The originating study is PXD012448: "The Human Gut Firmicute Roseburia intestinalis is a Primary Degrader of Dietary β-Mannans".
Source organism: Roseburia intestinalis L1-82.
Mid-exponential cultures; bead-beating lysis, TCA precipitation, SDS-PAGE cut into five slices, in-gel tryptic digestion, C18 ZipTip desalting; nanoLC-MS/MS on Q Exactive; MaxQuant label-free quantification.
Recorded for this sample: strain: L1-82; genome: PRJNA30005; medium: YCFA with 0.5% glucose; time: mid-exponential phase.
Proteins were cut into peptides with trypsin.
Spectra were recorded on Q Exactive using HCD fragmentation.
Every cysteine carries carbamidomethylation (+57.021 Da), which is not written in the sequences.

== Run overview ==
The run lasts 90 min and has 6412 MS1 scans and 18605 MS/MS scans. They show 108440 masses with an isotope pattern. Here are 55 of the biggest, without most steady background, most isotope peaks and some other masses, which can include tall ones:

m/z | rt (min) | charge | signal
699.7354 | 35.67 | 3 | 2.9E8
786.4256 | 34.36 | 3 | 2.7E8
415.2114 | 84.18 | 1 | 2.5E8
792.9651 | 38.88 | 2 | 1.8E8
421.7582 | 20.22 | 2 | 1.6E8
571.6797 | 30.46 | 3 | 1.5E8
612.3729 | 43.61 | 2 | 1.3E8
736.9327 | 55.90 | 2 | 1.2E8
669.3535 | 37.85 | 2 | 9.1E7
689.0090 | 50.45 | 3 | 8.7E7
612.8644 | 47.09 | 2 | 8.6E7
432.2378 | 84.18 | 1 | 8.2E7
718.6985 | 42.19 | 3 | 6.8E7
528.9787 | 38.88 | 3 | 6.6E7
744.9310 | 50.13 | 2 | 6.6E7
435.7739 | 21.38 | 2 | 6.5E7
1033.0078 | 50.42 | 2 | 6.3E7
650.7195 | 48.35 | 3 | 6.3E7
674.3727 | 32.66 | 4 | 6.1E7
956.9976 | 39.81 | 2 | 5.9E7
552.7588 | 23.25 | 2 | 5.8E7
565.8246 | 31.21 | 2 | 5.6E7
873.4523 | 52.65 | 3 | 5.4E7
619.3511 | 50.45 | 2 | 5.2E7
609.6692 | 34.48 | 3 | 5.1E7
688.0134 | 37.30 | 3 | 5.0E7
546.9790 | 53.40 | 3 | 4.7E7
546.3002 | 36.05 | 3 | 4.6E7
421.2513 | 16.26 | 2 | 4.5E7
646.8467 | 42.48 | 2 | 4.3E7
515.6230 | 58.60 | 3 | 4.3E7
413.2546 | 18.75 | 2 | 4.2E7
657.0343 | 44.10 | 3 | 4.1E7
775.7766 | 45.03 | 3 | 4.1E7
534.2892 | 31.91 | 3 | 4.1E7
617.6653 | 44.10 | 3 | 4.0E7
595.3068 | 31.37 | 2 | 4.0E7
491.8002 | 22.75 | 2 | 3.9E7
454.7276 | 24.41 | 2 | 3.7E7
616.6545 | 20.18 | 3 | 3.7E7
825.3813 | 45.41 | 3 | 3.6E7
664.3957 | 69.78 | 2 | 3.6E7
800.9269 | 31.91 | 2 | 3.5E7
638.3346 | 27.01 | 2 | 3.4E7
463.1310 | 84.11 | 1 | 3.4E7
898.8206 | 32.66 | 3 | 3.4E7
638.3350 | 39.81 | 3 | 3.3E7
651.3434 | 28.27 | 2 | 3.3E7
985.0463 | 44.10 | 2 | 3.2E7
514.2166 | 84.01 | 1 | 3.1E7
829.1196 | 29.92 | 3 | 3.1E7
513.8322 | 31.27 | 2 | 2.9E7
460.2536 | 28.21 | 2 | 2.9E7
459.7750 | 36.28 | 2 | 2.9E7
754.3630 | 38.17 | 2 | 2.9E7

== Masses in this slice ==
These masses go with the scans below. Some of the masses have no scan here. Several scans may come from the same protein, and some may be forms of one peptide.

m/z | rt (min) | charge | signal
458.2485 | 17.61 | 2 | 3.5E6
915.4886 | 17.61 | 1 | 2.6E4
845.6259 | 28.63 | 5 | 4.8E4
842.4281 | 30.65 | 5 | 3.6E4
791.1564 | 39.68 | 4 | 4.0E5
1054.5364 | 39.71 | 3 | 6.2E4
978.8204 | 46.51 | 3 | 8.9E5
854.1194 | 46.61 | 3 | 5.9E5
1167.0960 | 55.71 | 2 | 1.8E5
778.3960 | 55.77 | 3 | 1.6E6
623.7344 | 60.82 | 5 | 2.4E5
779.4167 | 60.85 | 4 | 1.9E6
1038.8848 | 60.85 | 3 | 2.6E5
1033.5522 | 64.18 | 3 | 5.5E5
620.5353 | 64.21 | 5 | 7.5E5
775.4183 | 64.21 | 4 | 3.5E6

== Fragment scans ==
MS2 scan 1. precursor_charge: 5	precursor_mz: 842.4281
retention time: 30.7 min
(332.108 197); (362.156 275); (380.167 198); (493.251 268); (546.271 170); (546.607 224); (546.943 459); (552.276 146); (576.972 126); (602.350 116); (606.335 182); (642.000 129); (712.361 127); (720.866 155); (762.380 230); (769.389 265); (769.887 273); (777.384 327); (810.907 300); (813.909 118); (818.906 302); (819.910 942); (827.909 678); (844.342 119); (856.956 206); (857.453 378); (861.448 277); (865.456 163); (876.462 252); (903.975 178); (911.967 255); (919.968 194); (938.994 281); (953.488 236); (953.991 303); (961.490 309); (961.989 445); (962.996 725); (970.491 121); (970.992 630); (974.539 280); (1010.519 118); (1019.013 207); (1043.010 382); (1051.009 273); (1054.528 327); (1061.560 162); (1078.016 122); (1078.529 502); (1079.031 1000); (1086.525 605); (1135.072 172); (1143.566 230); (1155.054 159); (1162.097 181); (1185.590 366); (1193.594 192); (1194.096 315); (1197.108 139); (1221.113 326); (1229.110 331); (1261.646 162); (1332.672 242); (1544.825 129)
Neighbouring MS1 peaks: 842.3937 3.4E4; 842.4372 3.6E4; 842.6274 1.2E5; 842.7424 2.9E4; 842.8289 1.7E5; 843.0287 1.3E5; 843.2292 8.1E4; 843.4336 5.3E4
Likeliest peptide: HNQLLM(ox)TRPAFGGNTIATIACPDNRPQMATVRPGVMQK (probable, 90%)
From: Caffeyl-CoA reductase-Etf complex subunit CarE (etfA, C7G573)
What each peak is:
856.956  y15++
962.996  y17++
1043.010  y18++
1078.529  y19++
1135.072  y20++
1185.590  y21++
1221.113  y22++
380.167  b3
493.251  b4
606.335  b5
1010.519  b8
777.384  b14++
827.909  b15++
552.276  b15+++
919.968  b17++
970.491  b18++
953.991  y17-H2O++
362.156  b3-H2O
818.906  b15-H2O++
961.490  b18-H2O++
857.453  y15++ 13C
961.989  b18-H2O++ 13C
1079.031  y19++ 13C

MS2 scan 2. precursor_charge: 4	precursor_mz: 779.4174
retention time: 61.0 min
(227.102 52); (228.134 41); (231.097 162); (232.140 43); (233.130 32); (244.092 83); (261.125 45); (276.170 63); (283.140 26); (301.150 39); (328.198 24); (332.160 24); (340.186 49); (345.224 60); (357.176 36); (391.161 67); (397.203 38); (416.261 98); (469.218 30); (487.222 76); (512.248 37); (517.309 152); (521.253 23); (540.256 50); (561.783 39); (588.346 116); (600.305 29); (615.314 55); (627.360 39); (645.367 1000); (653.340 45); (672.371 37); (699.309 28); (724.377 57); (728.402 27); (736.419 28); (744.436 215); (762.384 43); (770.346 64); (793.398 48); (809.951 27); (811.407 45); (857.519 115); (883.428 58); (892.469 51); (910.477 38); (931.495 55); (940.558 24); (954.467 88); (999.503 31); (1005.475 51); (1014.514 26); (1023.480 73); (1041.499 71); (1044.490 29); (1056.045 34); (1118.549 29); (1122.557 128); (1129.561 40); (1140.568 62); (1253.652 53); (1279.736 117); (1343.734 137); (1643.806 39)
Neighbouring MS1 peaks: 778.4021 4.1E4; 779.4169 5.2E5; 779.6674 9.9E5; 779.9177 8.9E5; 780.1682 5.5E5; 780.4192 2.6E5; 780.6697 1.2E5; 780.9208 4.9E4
Likeliest peptide: TEPYAHALASVINEFKPEIM(ox)LVGATAIGR (confident, 99%)
From: Caffeyl-CoA reductase-Etf complex subunit CarE (etfA, C7G573)
What each peak is:
232.140  y2
345.224  y3
416.261  y4
517.309  y5
588.346  y6
645.367  y7
744.436  y8
857.519  y9
1343.734  y13
672.371  y13++
736.419  y14++
809.951  y15++
931.495  y17++
231.097  b2
699.309  b6
770.346  b7
883.428  b8
954.467  b9
1041.499  b10
521.253  b10++
1140.568  b11
1253.652  b12
1643.806  b15
999.503  b18++
1056.045  b19++
1129.561  b20++
328.198  y3-NH3
627.360  y7-H2O
940.558  y10-CH4SO
1279.736  y13-CH4SO
1023.480  b10-H2O
512.248  b10-H2O++
1122.557  b11-H2O
561.783  b11-H2O++
227.102  int(EP)
228.134  int(IN)
233.130  int(PY-CO)
244.092  int(NE)
261.125  int(PY)
276.170  int(FK)
301.150  int(GATA)
332.160  int(PYA)
340.186  int(PEI)
357.176  int(INE)
391.161  int(NEF)
469.218  int(PYAH)
487.222  int(PEIM(ox))
540.256  int(PYAHA)
600.305  int(PEIM(ox)L)
653.340  int(PYAHAL)

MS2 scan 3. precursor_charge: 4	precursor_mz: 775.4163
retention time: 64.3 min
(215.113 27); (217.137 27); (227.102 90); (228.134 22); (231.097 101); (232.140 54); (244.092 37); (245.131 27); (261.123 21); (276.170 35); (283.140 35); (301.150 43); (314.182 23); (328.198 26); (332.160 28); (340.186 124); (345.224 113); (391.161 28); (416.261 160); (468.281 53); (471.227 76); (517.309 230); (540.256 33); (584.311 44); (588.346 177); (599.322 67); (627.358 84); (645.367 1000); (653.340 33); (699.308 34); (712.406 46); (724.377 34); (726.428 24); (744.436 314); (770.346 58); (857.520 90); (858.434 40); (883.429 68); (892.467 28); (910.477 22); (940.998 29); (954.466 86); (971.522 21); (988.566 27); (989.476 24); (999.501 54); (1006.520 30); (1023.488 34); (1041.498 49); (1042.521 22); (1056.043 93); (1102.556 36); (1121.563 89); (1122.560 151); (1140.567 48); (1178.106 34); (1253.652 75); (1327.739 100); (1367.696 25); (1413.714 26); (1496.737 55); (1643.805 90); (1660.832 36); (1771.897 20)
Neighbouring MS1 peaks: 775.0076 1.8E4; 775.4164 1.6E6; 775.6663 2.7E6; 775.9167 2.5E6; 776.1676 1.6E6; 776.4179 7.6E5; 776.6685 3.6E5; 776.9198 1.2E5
Compared with scan 2, this peptide measures about 16.00 Da lighter. Recurring here: scan 2's y2, y3, y4, y5, y6, y7, y8 and y9. Moved by the same mass, divided by the ion's charge: that scan's b20++ to 1121.563, y13 to 1327.739.
Likeliest peptide: TEPYAHALASVINEFKPEIMLVGATAIGR (confident, 99%)
From: Caffeyl-CoA reductase-Etf complex subunit CarE (etfA, C7G573)
What each peak is:
232.140  y2
345.224  y3
416.261  y4
517.309  y5
588.346  y6
645.367  y7
744.436  y8
857.520  y9
988.566  y10
1327.739  y13
231.097  b2
699.308  b6
770.346  b7
883.429  b8
954.466  b9
1041.498  b10
1140.567  b11
1253.652  b12
1367.696  b13
1496.737  b14
1643.805  b15
1771.897  b16
999.501  b18++
1056.043  b19++
1121.563  b20++
1178.106  b21++
215.113  y2-NH3
328.198  y3-NH3
627.358  y7-H2O
314.182  y7-H2O++
726.428  y8-H2O
1023.488  b10-H2O
1122.560  b11-H2O
217.137  int(IM-CO)
227.102  int(EP)
228.134  int(IN)
244.092  int(NE)
245.131  int(IM)
261.123  int(PY)
276.170  int(FK)
301.150  int(GATA)
332.160  int(PYA)
340.186  int(PEI)
391.161  int(NEF)
468.281  int(KPEI)
471.227  int(PEIM)
540.256  int(PYAHA)
584.311  int(PEIML)
653.340  int(PYAHAL)

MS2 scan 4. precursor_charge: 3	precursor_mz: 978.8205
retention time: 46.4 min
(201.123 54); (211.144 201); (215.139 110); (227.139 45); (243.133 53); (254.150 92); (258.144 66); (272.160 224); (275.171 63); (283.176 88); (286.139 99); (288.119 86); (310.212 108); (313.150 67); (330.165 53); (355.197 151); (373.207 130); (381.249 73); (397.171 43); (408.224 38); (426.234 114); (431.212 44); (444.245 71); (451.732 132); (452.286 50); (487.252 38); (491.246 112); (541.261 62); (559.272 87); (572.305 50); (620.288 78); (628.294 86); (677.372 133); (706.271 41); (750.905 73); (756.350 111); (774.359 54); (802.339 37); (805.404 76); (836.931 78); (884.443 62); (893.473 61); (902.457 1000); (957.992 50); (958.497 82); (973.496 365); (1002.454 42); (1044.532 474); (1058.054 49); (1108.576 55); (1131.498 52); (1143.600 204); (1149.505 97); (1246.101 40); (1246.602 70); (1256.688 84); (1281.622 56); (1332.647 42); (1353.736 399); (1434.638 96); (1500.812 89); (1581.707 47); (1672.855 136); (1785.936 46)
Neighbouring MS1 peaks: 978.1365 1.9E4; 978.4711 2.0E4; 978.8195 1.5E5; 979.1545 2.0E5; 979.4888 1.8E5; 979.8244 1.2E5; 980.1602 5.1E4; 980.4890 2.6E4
Likeliest peptide: TGLTADCTSLEIGDFPLVAAPGKESEQK (confident, 99%)
From: Caffeyl-CoA reductase-Etf complex subunit CarE (etfA, C7G573)
What each peak is:
275.171  y2
491.246  y4
620.288  y5
805.404  y7
902.457  y8
451.732  y8++
973.496  y9
487.252  y9++
1044.532  y10
1143.600  y11
572.305  y11++
1256.688  y12
1353.736  y13
677.372  y13++
1500.812  y14
750.905  y14++
1672.855  y16
836.931  y16++
1785.936  y17
893.473  y17++
957.992  y18++
1058.054  y20++
1108.576  y21++
1246.101  y23++
1281.622  y24++
272.160  b3
373.207  b4
444.245  b5
559.272  b6
1149.505  b11
1434.638  b14
1581.707  b15
258.144  y2-NH3
884.443  y8-H2O
254.150  b3-H2O
355.197  b4-H2O
426.234  b5-H2O
541.261  b6-H2O
802.339  b8-H2O
1002.454  b10-H2O
1131.498  b11-H2O
201.123  int(SL)
211.144  int(PL)
215.139  int(LT)
243.133  int(LE)
283.176  int(PGK)
286.139  int(IGD)
288.119  int(TAD)
310.212  int(PLV)
330.165  int(SLE)
381.249  int(PLVA)
431.212  int(TSLE)
452.286  int(PLVAA)
628.294  int(PGKESE)
958.497  y18++ 13C
1246.602  y23++ 13C

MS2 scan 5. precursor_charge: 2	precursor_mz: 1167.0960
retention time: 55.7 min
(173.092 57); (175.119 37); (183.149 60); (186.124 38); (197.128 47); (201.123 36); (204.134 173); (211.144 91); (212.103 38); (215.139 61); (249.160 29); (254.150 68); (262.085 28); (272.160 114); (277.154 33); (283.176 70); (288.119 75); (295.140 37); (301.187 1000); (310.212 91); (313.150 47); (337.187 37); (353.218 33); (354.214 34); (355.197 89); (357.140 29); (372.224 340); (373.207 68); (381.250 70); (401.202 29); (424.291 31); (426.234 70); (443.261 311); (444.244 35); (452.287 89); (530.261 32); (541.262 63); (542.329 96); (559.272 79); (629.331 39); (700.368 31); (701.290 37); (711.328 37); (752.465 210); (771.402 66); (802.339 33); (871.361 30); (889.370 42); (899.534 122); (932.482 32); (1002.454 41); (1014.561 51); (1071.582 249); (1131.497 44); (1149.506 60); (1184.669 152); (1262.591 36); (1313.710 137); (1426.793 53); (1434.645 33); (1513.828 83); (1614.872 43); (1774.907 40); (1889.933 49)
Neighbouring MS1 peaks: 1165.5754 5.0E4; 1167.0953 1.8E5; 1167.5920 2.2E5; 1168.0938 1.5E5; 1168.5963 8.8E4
Compared with scan 4, the neutral mass is about 601.26 Da lighter. Shared peaks include scan 4's b3, b4, b5, b6, b11 and b14. Shifted by that mass: scan 4's y8 to 301.187 (y3 here), y9 to 372.224 (y4 here), y10 to 443.261 (y5 here), y11 to 542.329 (y6 here), y13 to 752.465 (y8 here).
Likeliest peptide: TGLTADCTSLEIGDFPLVAAPGK (confident, 99%)
From: Caffeyl-CoA reductase-Etf complex subunit CarE (etfA, C7G573)
What each peak is:
204.134  y2
301.187  y3
372.224  y4
443.261  y5
542.329  y6
752.465  y8
899.534  y9
1014.561  y10
1071.582  y11
1184.669  y12
1313.710  y13
1426.793  y14
1513.828  y15
1614.872  y16
1774.907  y17
1889.933  y18
272.160  b3
373.207  b4
444.244  b5
559.272  b6
1149.506  b11
1262.591  b12
1434.645  b14
186.124  y2-H2O
283.176  y3-H2O
354.214  y4-H2O
254.150  b3-H2O
355.197  b4-H2O
426.234  b5-H2O
541.262  b6-H2O
701.290  b7-H2O
802.339  b8-H2O
889.370  b9-H2O
1002.454  b10-H2O
1131.497  b11-H2O
173.092  int(TA)
183.149  int(PL-CO)
197.128  int(LT-H2O)
201.123  int(SL)
211.144  int(PL)
215.139  int(LT)
262.085  int(CT)
288.119  int(TAD)
310.212  int(PLV)
381.250  int(PLVA)
401.202  int(LTAD)
452.287  int(PLVAA)

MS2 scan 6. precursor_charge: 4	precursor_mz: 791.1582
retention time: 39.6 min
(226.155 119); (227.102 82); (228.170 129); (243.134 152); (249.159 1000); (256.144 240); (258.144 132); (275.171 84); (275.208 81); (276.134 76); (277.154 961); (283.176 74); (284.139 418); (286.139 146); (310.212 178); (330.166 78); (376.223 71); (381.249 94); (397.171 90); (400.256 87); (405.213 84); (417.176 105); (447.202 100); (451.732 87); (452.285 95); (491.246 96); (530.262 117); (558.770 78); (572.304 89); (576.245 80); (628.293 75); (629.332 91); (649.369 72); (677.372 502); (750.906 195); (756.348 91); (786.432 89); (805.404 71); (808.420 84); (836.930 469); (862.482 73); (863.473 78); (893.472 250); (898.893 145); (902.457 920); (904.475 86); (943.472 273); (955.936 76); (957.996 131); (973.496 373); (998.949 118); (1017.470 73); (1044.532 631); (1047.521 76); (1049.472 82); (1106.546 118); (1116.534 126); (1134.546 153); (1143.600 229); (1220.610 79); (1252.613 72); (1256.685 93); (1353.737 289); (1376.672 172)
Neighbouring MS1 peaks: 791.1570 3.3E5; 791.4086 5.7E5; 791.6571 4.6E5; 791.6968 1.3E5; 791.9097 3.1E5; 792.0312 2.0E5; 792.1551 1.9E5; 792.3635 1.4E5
Relative to scan 4, this peptide measures about 227.16 Da heavier. The peaks in common include scan 4's y11++, y12, y13, y13++, y14++, y16++, y17++ and y18++. Shifted by that mass: scan 4's b6 to 786.432 (b8 here), b11 to 1376.672 (b13 here).
Likeliest peptide: VKTGLTADCTSLEIGDFPLVAAPGKESEQK (confident, 99%)
From: Caffeyl-CoA reductase-Etf complex subunit CarE (etfA, C7G573)
What each peak is:
275.171  y2
491.246  y4
805.404  y7
902.457  y8
451.732  y8++
973.496  y9
1044.532  y10
1143.600  y11
572.304  y11++
1256.685  y12
1353.737  y13
677.372  y13++
750.906  y14++
808.420  y15++
836.930  y16++
893.472  y17++
957.996  y18++
228.170  b2
786.432  b8
1047.521  b10
1134.546  b11
1376.672  b13
258.144  y2-NH3
1116.534  b11-H2O
558.770  b11-H2O++
1106.546  a11
243.134  int(LE)
283.176  int(PGK)
286.139  int(IGD)
310.212  int(PLV)
330.166  int(SLE)
381.249  int(PLVA)
400.256  int(KTGL)
417.176  int(GDFP)
452.285  int(PLVAA)
628.293  int(PGKESE)

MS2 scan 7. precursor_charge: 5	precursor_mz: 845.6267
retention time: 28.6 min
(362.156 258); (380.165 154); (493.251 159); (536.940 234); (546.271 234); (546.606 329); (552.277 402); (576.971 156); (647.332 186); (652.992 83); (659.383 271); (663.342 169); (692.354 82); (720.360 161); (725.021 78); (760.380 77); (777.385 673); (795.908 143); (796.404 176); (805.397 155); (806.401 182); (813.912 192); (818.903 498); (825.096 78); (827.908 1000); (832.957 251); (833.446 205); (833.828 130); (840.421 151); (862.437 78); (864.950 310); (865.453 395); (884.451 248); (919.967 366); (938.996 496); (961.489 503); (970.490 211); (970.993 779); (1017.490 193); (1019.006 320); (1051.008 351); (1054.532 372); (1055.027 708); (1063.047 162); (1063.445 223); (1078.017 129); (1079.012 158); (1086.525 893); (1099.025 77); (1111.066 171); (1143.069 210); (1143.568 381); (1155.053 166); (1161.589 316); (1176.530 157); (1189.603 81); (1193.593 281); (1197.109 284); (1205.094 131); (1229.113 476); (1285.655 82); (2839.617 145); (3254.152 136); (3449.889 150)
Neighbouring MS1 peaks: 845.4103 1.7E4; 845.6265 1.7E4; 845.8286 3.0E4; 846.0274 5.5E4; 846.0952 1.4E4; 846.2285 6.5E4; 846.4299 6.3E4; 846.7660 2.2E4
Likeliest peptide: HNQLLM(ox)TRPAFGGNTIATIACPDNRPQMATVRPGVM(ox)QK (possible, 45%) / HNQLLM(ox)TRPAFGGNTIATIACPDNRPQM(ox)ATVRPGVMQK (possible, 45%)
From: Caffeyl-CoA reductase-Etf complex subunit CarE (etfA, C7G573)
What each peak is, taking the likeliest candidate:
864.950  y15++
576.971  y15+++
970.993  y17++
1051.008  y18++
1086.525  y19++
1143.069  y20++
1193.593  y21++
1229.113  y22++
1285.655  y23++
380.165  b3
493.251  b4
663.342  b11++
720.360  b13++
777.385  b14++
827.908  b15++
552.277  b15+++
884.451  b16++
919.967  b17++
970.490  b18++
647.332  b18+++
832.957  y15-CH4SO++
938.996  y17-CH4SO++
1019.006  y18-CH4SO++
1054.532  y19-CH4SO++
1078.017  y19-NH3++
1111.066  y20-CH4SO++
1197.109  y22-CH4SO++
362.156  b3-H2O
1161.589  b10-NH3
818.903  b15-H2O++
961.489  b18-H2O++
865.453  y15++ 13C
1055.027  y19-CH4SO++ 13C
1143.568  y20++ 13C

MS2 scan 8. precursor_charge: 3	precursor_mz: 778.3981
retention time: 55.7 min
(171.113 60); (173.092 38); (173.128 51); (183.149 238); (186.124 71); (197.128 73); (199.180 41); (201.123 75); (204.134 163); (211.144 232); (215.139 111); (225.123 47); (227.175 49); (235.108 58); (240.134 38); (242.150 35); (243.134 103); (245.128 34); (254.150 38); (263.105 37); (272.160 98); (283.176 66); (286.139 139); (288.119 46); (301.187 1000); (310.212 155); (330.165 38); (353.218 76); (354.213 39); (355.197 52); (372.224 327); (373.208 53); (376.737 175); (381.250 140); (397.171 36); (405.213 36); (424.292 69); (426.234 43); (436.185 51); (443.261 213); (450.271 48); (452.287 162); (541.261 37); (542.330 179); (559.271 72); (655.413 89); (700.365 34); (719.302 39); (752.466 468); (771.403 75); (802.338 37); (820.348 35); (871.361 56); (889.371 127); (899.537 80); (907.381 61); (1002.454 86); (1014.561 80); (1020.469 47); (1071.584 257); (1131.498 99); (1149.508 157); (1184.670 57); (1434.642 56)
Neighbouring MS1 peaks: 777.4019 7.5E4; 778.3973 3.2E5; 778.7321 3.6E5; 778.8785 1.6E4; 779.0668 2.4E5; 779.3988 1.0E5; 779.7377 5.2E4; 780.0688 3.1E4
The same neutral mass as scan 5, at another charge and at about the same time. The peaks in common include that scan's y4, y5, y6, y8, y9, y10, y11 and y12.
Likeliest peptide: TGLTADCTSLEIGDFPLVAAPGK (confident, 98%)
From: Caffeyl-CoA reductase-Etf complex subunit CarE (etfA, C7G573)
What each peak is:
204.134  y2
301.187  y3
372.224  y4
443.261  y5
542.330  y6
655.413  y7
752.466  y8
376.737  y8++
899.537  y9
450.271  y9++
1014.561  y10
1071.584  y11
1184.670  y12
272.160  b3
373.208  b4
559.271  b6
719.302  b7
820.348  b8
907.381  b9
1020.469  b10
1149.508  b11
1434.642  b14
186.124  y2-H2O
283.176  y3-H2O
354.213  y4-H2O
254.150  b3-H2O
355.197  b4-H2O
426.234  b5-H2O
541.261  b6-H2O
802.338  b8-H2O
889.371  b9-H2O
1002.454  b10-H2O
1131.498  b11-H2O
171.113  int(GL)
173.092  int(TA)
173.128  int(SL-CO)
183.149  int(PL-CO)
197.128  int(LT-H2O)
201.123  int(SL)
211.144  int(PL)
215.139  int(LT)
225.123  int(LE-H2O)
240.134  int(AAP)
242.150  int(VAA)
243.134  int(LE)
245.128  int(FP)
286.139  int(IGD)
288.119  int(TAD)
310.212  int(PLV)
330.165  int(SLE)
381.250  int(PLVA)
452.287  int(PLVAA)

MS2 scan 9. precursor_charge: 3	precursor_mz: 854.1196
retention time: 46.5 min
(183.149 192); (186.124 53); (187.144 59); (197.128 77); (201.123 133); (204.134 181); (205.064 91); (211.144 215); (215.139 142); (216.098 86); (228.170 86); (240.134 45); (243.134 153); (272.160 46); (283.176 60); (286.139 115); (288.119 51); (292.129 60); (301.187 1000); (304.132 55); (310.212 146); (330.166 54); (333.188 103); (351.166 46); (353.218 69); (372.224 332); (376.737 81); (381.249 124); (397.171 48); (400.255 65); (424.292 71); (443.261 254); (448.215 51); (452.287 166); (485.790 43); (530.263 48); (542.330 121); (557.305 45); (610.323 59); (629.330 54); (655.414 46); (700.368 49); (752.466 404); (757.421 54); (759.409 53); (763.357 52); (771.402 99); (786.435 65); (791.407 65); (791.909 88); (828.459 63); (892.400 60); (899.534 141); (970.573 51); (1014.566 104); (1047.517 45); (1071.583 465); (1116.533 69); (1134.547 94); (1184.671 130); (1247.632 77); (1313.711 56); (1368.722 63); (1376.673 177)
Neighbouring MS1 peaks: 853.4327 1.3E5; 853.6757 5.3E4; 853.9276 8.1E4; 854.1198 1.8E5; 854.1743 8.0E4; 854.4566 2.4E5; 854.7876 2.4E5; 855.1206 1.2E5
Against scan 5, this peptide measures about 227.16 Da heavier. Shared peaks include that scan's y5, y6, y8, y9, y10, y11, y12 and y13. Moved by the same mass: scan 5's b6 to 786.435 (b8 here), b11 to 1376.673 (b13 here).
Likeliest peptide: VKTGLTADCTSLEIGDFPLVAAPGK (confident, 99%)
From: Caffeyl-CoA reductase-Etf complex subunit CarE (etfA, C7G573)
What each peak is:
204.134  y2
301.187  y3
372.224  y4
443.261  y5
542.330  y6
655.414  y7
752.466  y8
376.737  y8++
899.534  y9
1014.566  y10
1071.583  y11
1184.671  y12
1313.711  y13
757.421  y15++
228.170  b2
786.435  b8
1047.517  b10
1134.547  b11
1247.632  b12
1376.673  b13
186.124  y2-H2O
283.176  y3-H2O
211.144  b2-NH3
1116.533  b11-H2O
187.144  int(LT-CO)
197.128  int(LT-H2O)
201.123  int(SL)
215.139  int(LT)
240.134  int(AAP)
243.134  int(LE)
272.160  int(TGL)
286.139  int(IGD)
288.119  int(TAD)
310.212  int(PLV)
330.166  int(SLE)
381.249  int(PLVA)
400.255  int(KTGL)
452.287  int(PLVAA)

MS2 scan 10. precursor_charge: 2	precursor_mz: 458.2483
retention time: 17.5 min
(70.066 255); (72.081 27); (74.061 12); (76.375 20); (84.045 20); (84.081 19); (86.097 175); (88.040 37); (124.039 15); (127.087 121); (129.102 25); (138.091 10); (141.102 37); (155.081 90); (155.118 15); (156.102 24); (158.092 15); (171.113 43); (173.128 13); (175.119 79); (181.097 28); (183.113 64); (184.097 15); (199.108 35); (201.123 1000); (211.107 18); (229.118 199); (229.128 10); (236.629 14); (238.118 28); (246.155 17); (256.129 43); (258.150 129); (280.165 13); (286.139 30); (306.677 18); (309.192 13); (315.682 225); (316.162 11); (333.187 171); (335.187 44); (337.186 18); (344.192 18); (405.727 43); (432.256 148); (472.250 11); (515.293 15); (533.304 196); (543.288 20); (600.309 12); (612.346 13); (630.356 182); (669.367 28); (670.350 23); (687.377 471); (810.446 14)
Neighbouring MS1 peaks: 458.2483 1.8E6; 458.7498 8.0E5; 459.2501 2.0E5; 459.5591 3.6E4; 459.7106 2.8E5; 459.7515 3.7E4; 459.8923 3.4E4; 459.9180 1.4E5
Likeliest peptide: DLGPTVSAR (confident, 99%)
From: Caffeyl-CoA reductase-Etf complex subunit CarE (etfA, C7G573)
What each peak is:
175.119  y1
246.155  y2
333.187  y3
432.256  y4
533.304  y5
630.356  y6
315.682  y6++
687.377  y7
344.192  y7++
229.118  b2
286.139  b3
158.092  y1-NH3
229.128  y2-NH3
316.162  y3-NH3
515.293  y5-H2O
258.150  y5-H2O++
612.346  y6-H2O
306.677  y6-H2O++
669.367  y7-H2O
335.187  y7-H2O++
211.107  b2-H2O
88.040  a1
201.123  a2
127.087  int(GP-CO)
155.081  int(GP)
171.113  int(LG)
181.097  int(PT-H2O)
199.108  int(PT)
238.118  int(GPT-H2O)
256.129  int(GPT)
70.066  immonium P
72.081  immonium V
74.061  immonium T
86.097  immonium L/I

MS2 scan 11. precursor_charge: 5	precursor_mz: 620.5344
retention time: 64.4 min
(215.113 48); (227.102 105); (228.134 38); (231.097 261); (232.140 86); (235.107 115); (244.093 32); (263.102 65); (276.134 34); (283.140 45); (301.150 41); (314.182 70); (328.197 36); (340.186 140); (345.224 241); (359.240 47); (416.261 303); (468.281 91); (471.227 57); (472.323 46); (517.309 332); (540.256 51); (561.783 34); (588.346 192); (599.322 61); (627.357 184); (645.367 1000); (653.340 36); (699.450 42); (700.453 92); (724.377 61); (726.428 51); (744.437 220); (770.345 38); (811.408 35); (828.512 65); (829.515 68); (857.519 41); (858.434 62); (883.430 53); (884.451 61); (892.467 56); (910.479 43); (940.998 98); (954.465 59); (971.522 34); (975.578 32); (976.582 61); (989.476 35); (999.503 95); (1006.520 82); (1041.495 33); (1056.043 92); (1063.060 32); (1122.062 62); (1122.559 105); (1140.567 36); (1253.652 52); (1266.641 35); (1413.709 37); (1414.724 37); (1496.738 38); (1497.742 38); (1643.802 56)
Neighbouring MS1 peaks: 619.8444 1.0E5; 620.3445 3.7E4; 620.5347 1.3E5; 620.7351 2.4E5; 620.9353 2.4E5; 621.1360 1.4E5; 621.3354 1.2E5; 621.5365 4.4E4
Same neutral mass as scan 3, at another charge and at about the same time. The peaks in common include that scan's y2, y3, y4, y5, y6, y7, y8 and y9.
Likeliest peptide: TEPYAHALASVINEFKPEIMLVGATAIGR (confident, 99%)
From: Caffeyl-CoA reductase-Etf complex subunit CarE (etfA, C7G573)
What each peak is:
232.140  y2
345.224  y3
416.261  y4
517.309  y5
588.346  y6
645.367  y7
744.437  y8
857.519  y9
231.097  b2
770.345  b7
883.430  b8
954.465  b9
1041.495  b10
1140.567  b11
1253.652  b12
1496.738  b14
1643.802  b15
999.503  b18++
1056.043  b19++
215.113  y2-NH3
328.197  y3-NH3
627.357  y7-H2O
314.182  y7-H2O++
726.428  y8-H2O
1122.559  b11-H2O
561.783  b11-H2O++
227.102  int(EP)
228.134  int(IN)
235.107  int(YA)
244.093  int(NE)
301.150  int(GATA)
340.186  int(PEI)
468.281  int(KPEI)
471.227  int(PEIM)
540.256  int(PYAHA)
653.340  int(PYAHAL)
1497.742  b14 13C

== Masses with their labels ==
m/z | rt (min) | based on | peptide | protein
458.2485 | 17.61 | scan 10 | DLGPTVSAR | etfA
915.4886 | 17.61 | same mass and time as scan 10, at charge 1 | DLGPTVSAR | etfA
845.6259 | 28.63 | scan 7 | HNQLLM(ox)TRPAFGGNTIATIACPDNRPQMATVRPGVM(ox)QK (site uncertain) | etfA
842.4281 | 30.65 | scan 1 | HNQLLM(ox)TRPAFGGNTIATIACPDNRPQMATVRPGVMQK | etfA
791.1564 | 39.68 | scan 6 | VKTGLTADCTSLEIGDFPLVAAPGKESEQK | etfA
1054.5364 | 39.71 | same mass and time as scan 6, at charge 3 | VKTGLTADCTSLEIGDFPLVAAPGKESEQK | etfA
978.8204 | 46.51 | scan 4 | TGLTADCTSLEIGDFPLVAAPGKESEQK | etfA
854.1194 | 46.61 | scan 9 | VKTGLTADCTSLEIGDFPLVAAPGK | etfA
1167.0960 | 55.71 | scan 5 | TGLTADCTSLEIGDFPLVAAPGK | etfA
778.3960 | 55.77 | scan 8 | TGLTADCTSLEIGDFPLVAAPGK | etfA
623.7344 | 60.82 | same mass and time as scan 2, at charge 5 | TEPYAHALASVINEFKPEIM(ox)LVGATAIGR | etfA
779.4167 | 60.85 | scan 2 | TEPYAHALASVINEFKPEIM(ox)LVGATAIGR | etfA
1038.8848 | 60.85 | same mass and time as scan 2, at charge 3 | TEPYAHALASVINEFKPEIM(ox)LVGATAIGR | etfA
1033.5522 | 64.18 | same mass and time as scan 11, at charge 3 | TEPYAHALASVINEFKPEIMLVGATAIGR | etfA
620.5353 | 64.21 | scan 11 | TEPYAHALASVINEFKPEIMLVGATAIGR | etfA
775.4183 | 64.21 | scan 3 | TEPYAHALASVINEFKPEIMLVGATAIGR | etfA

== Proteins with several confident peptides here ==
- Scans 1, 2, 3, 4, 5, 6, 7, 8, 9, 10 and 11: 7 peptides of Caffeyl-CoA reductase-Etf complex subunit CarE (etfA, C7G573). These scans cover residues 79-184 of its 348 residues.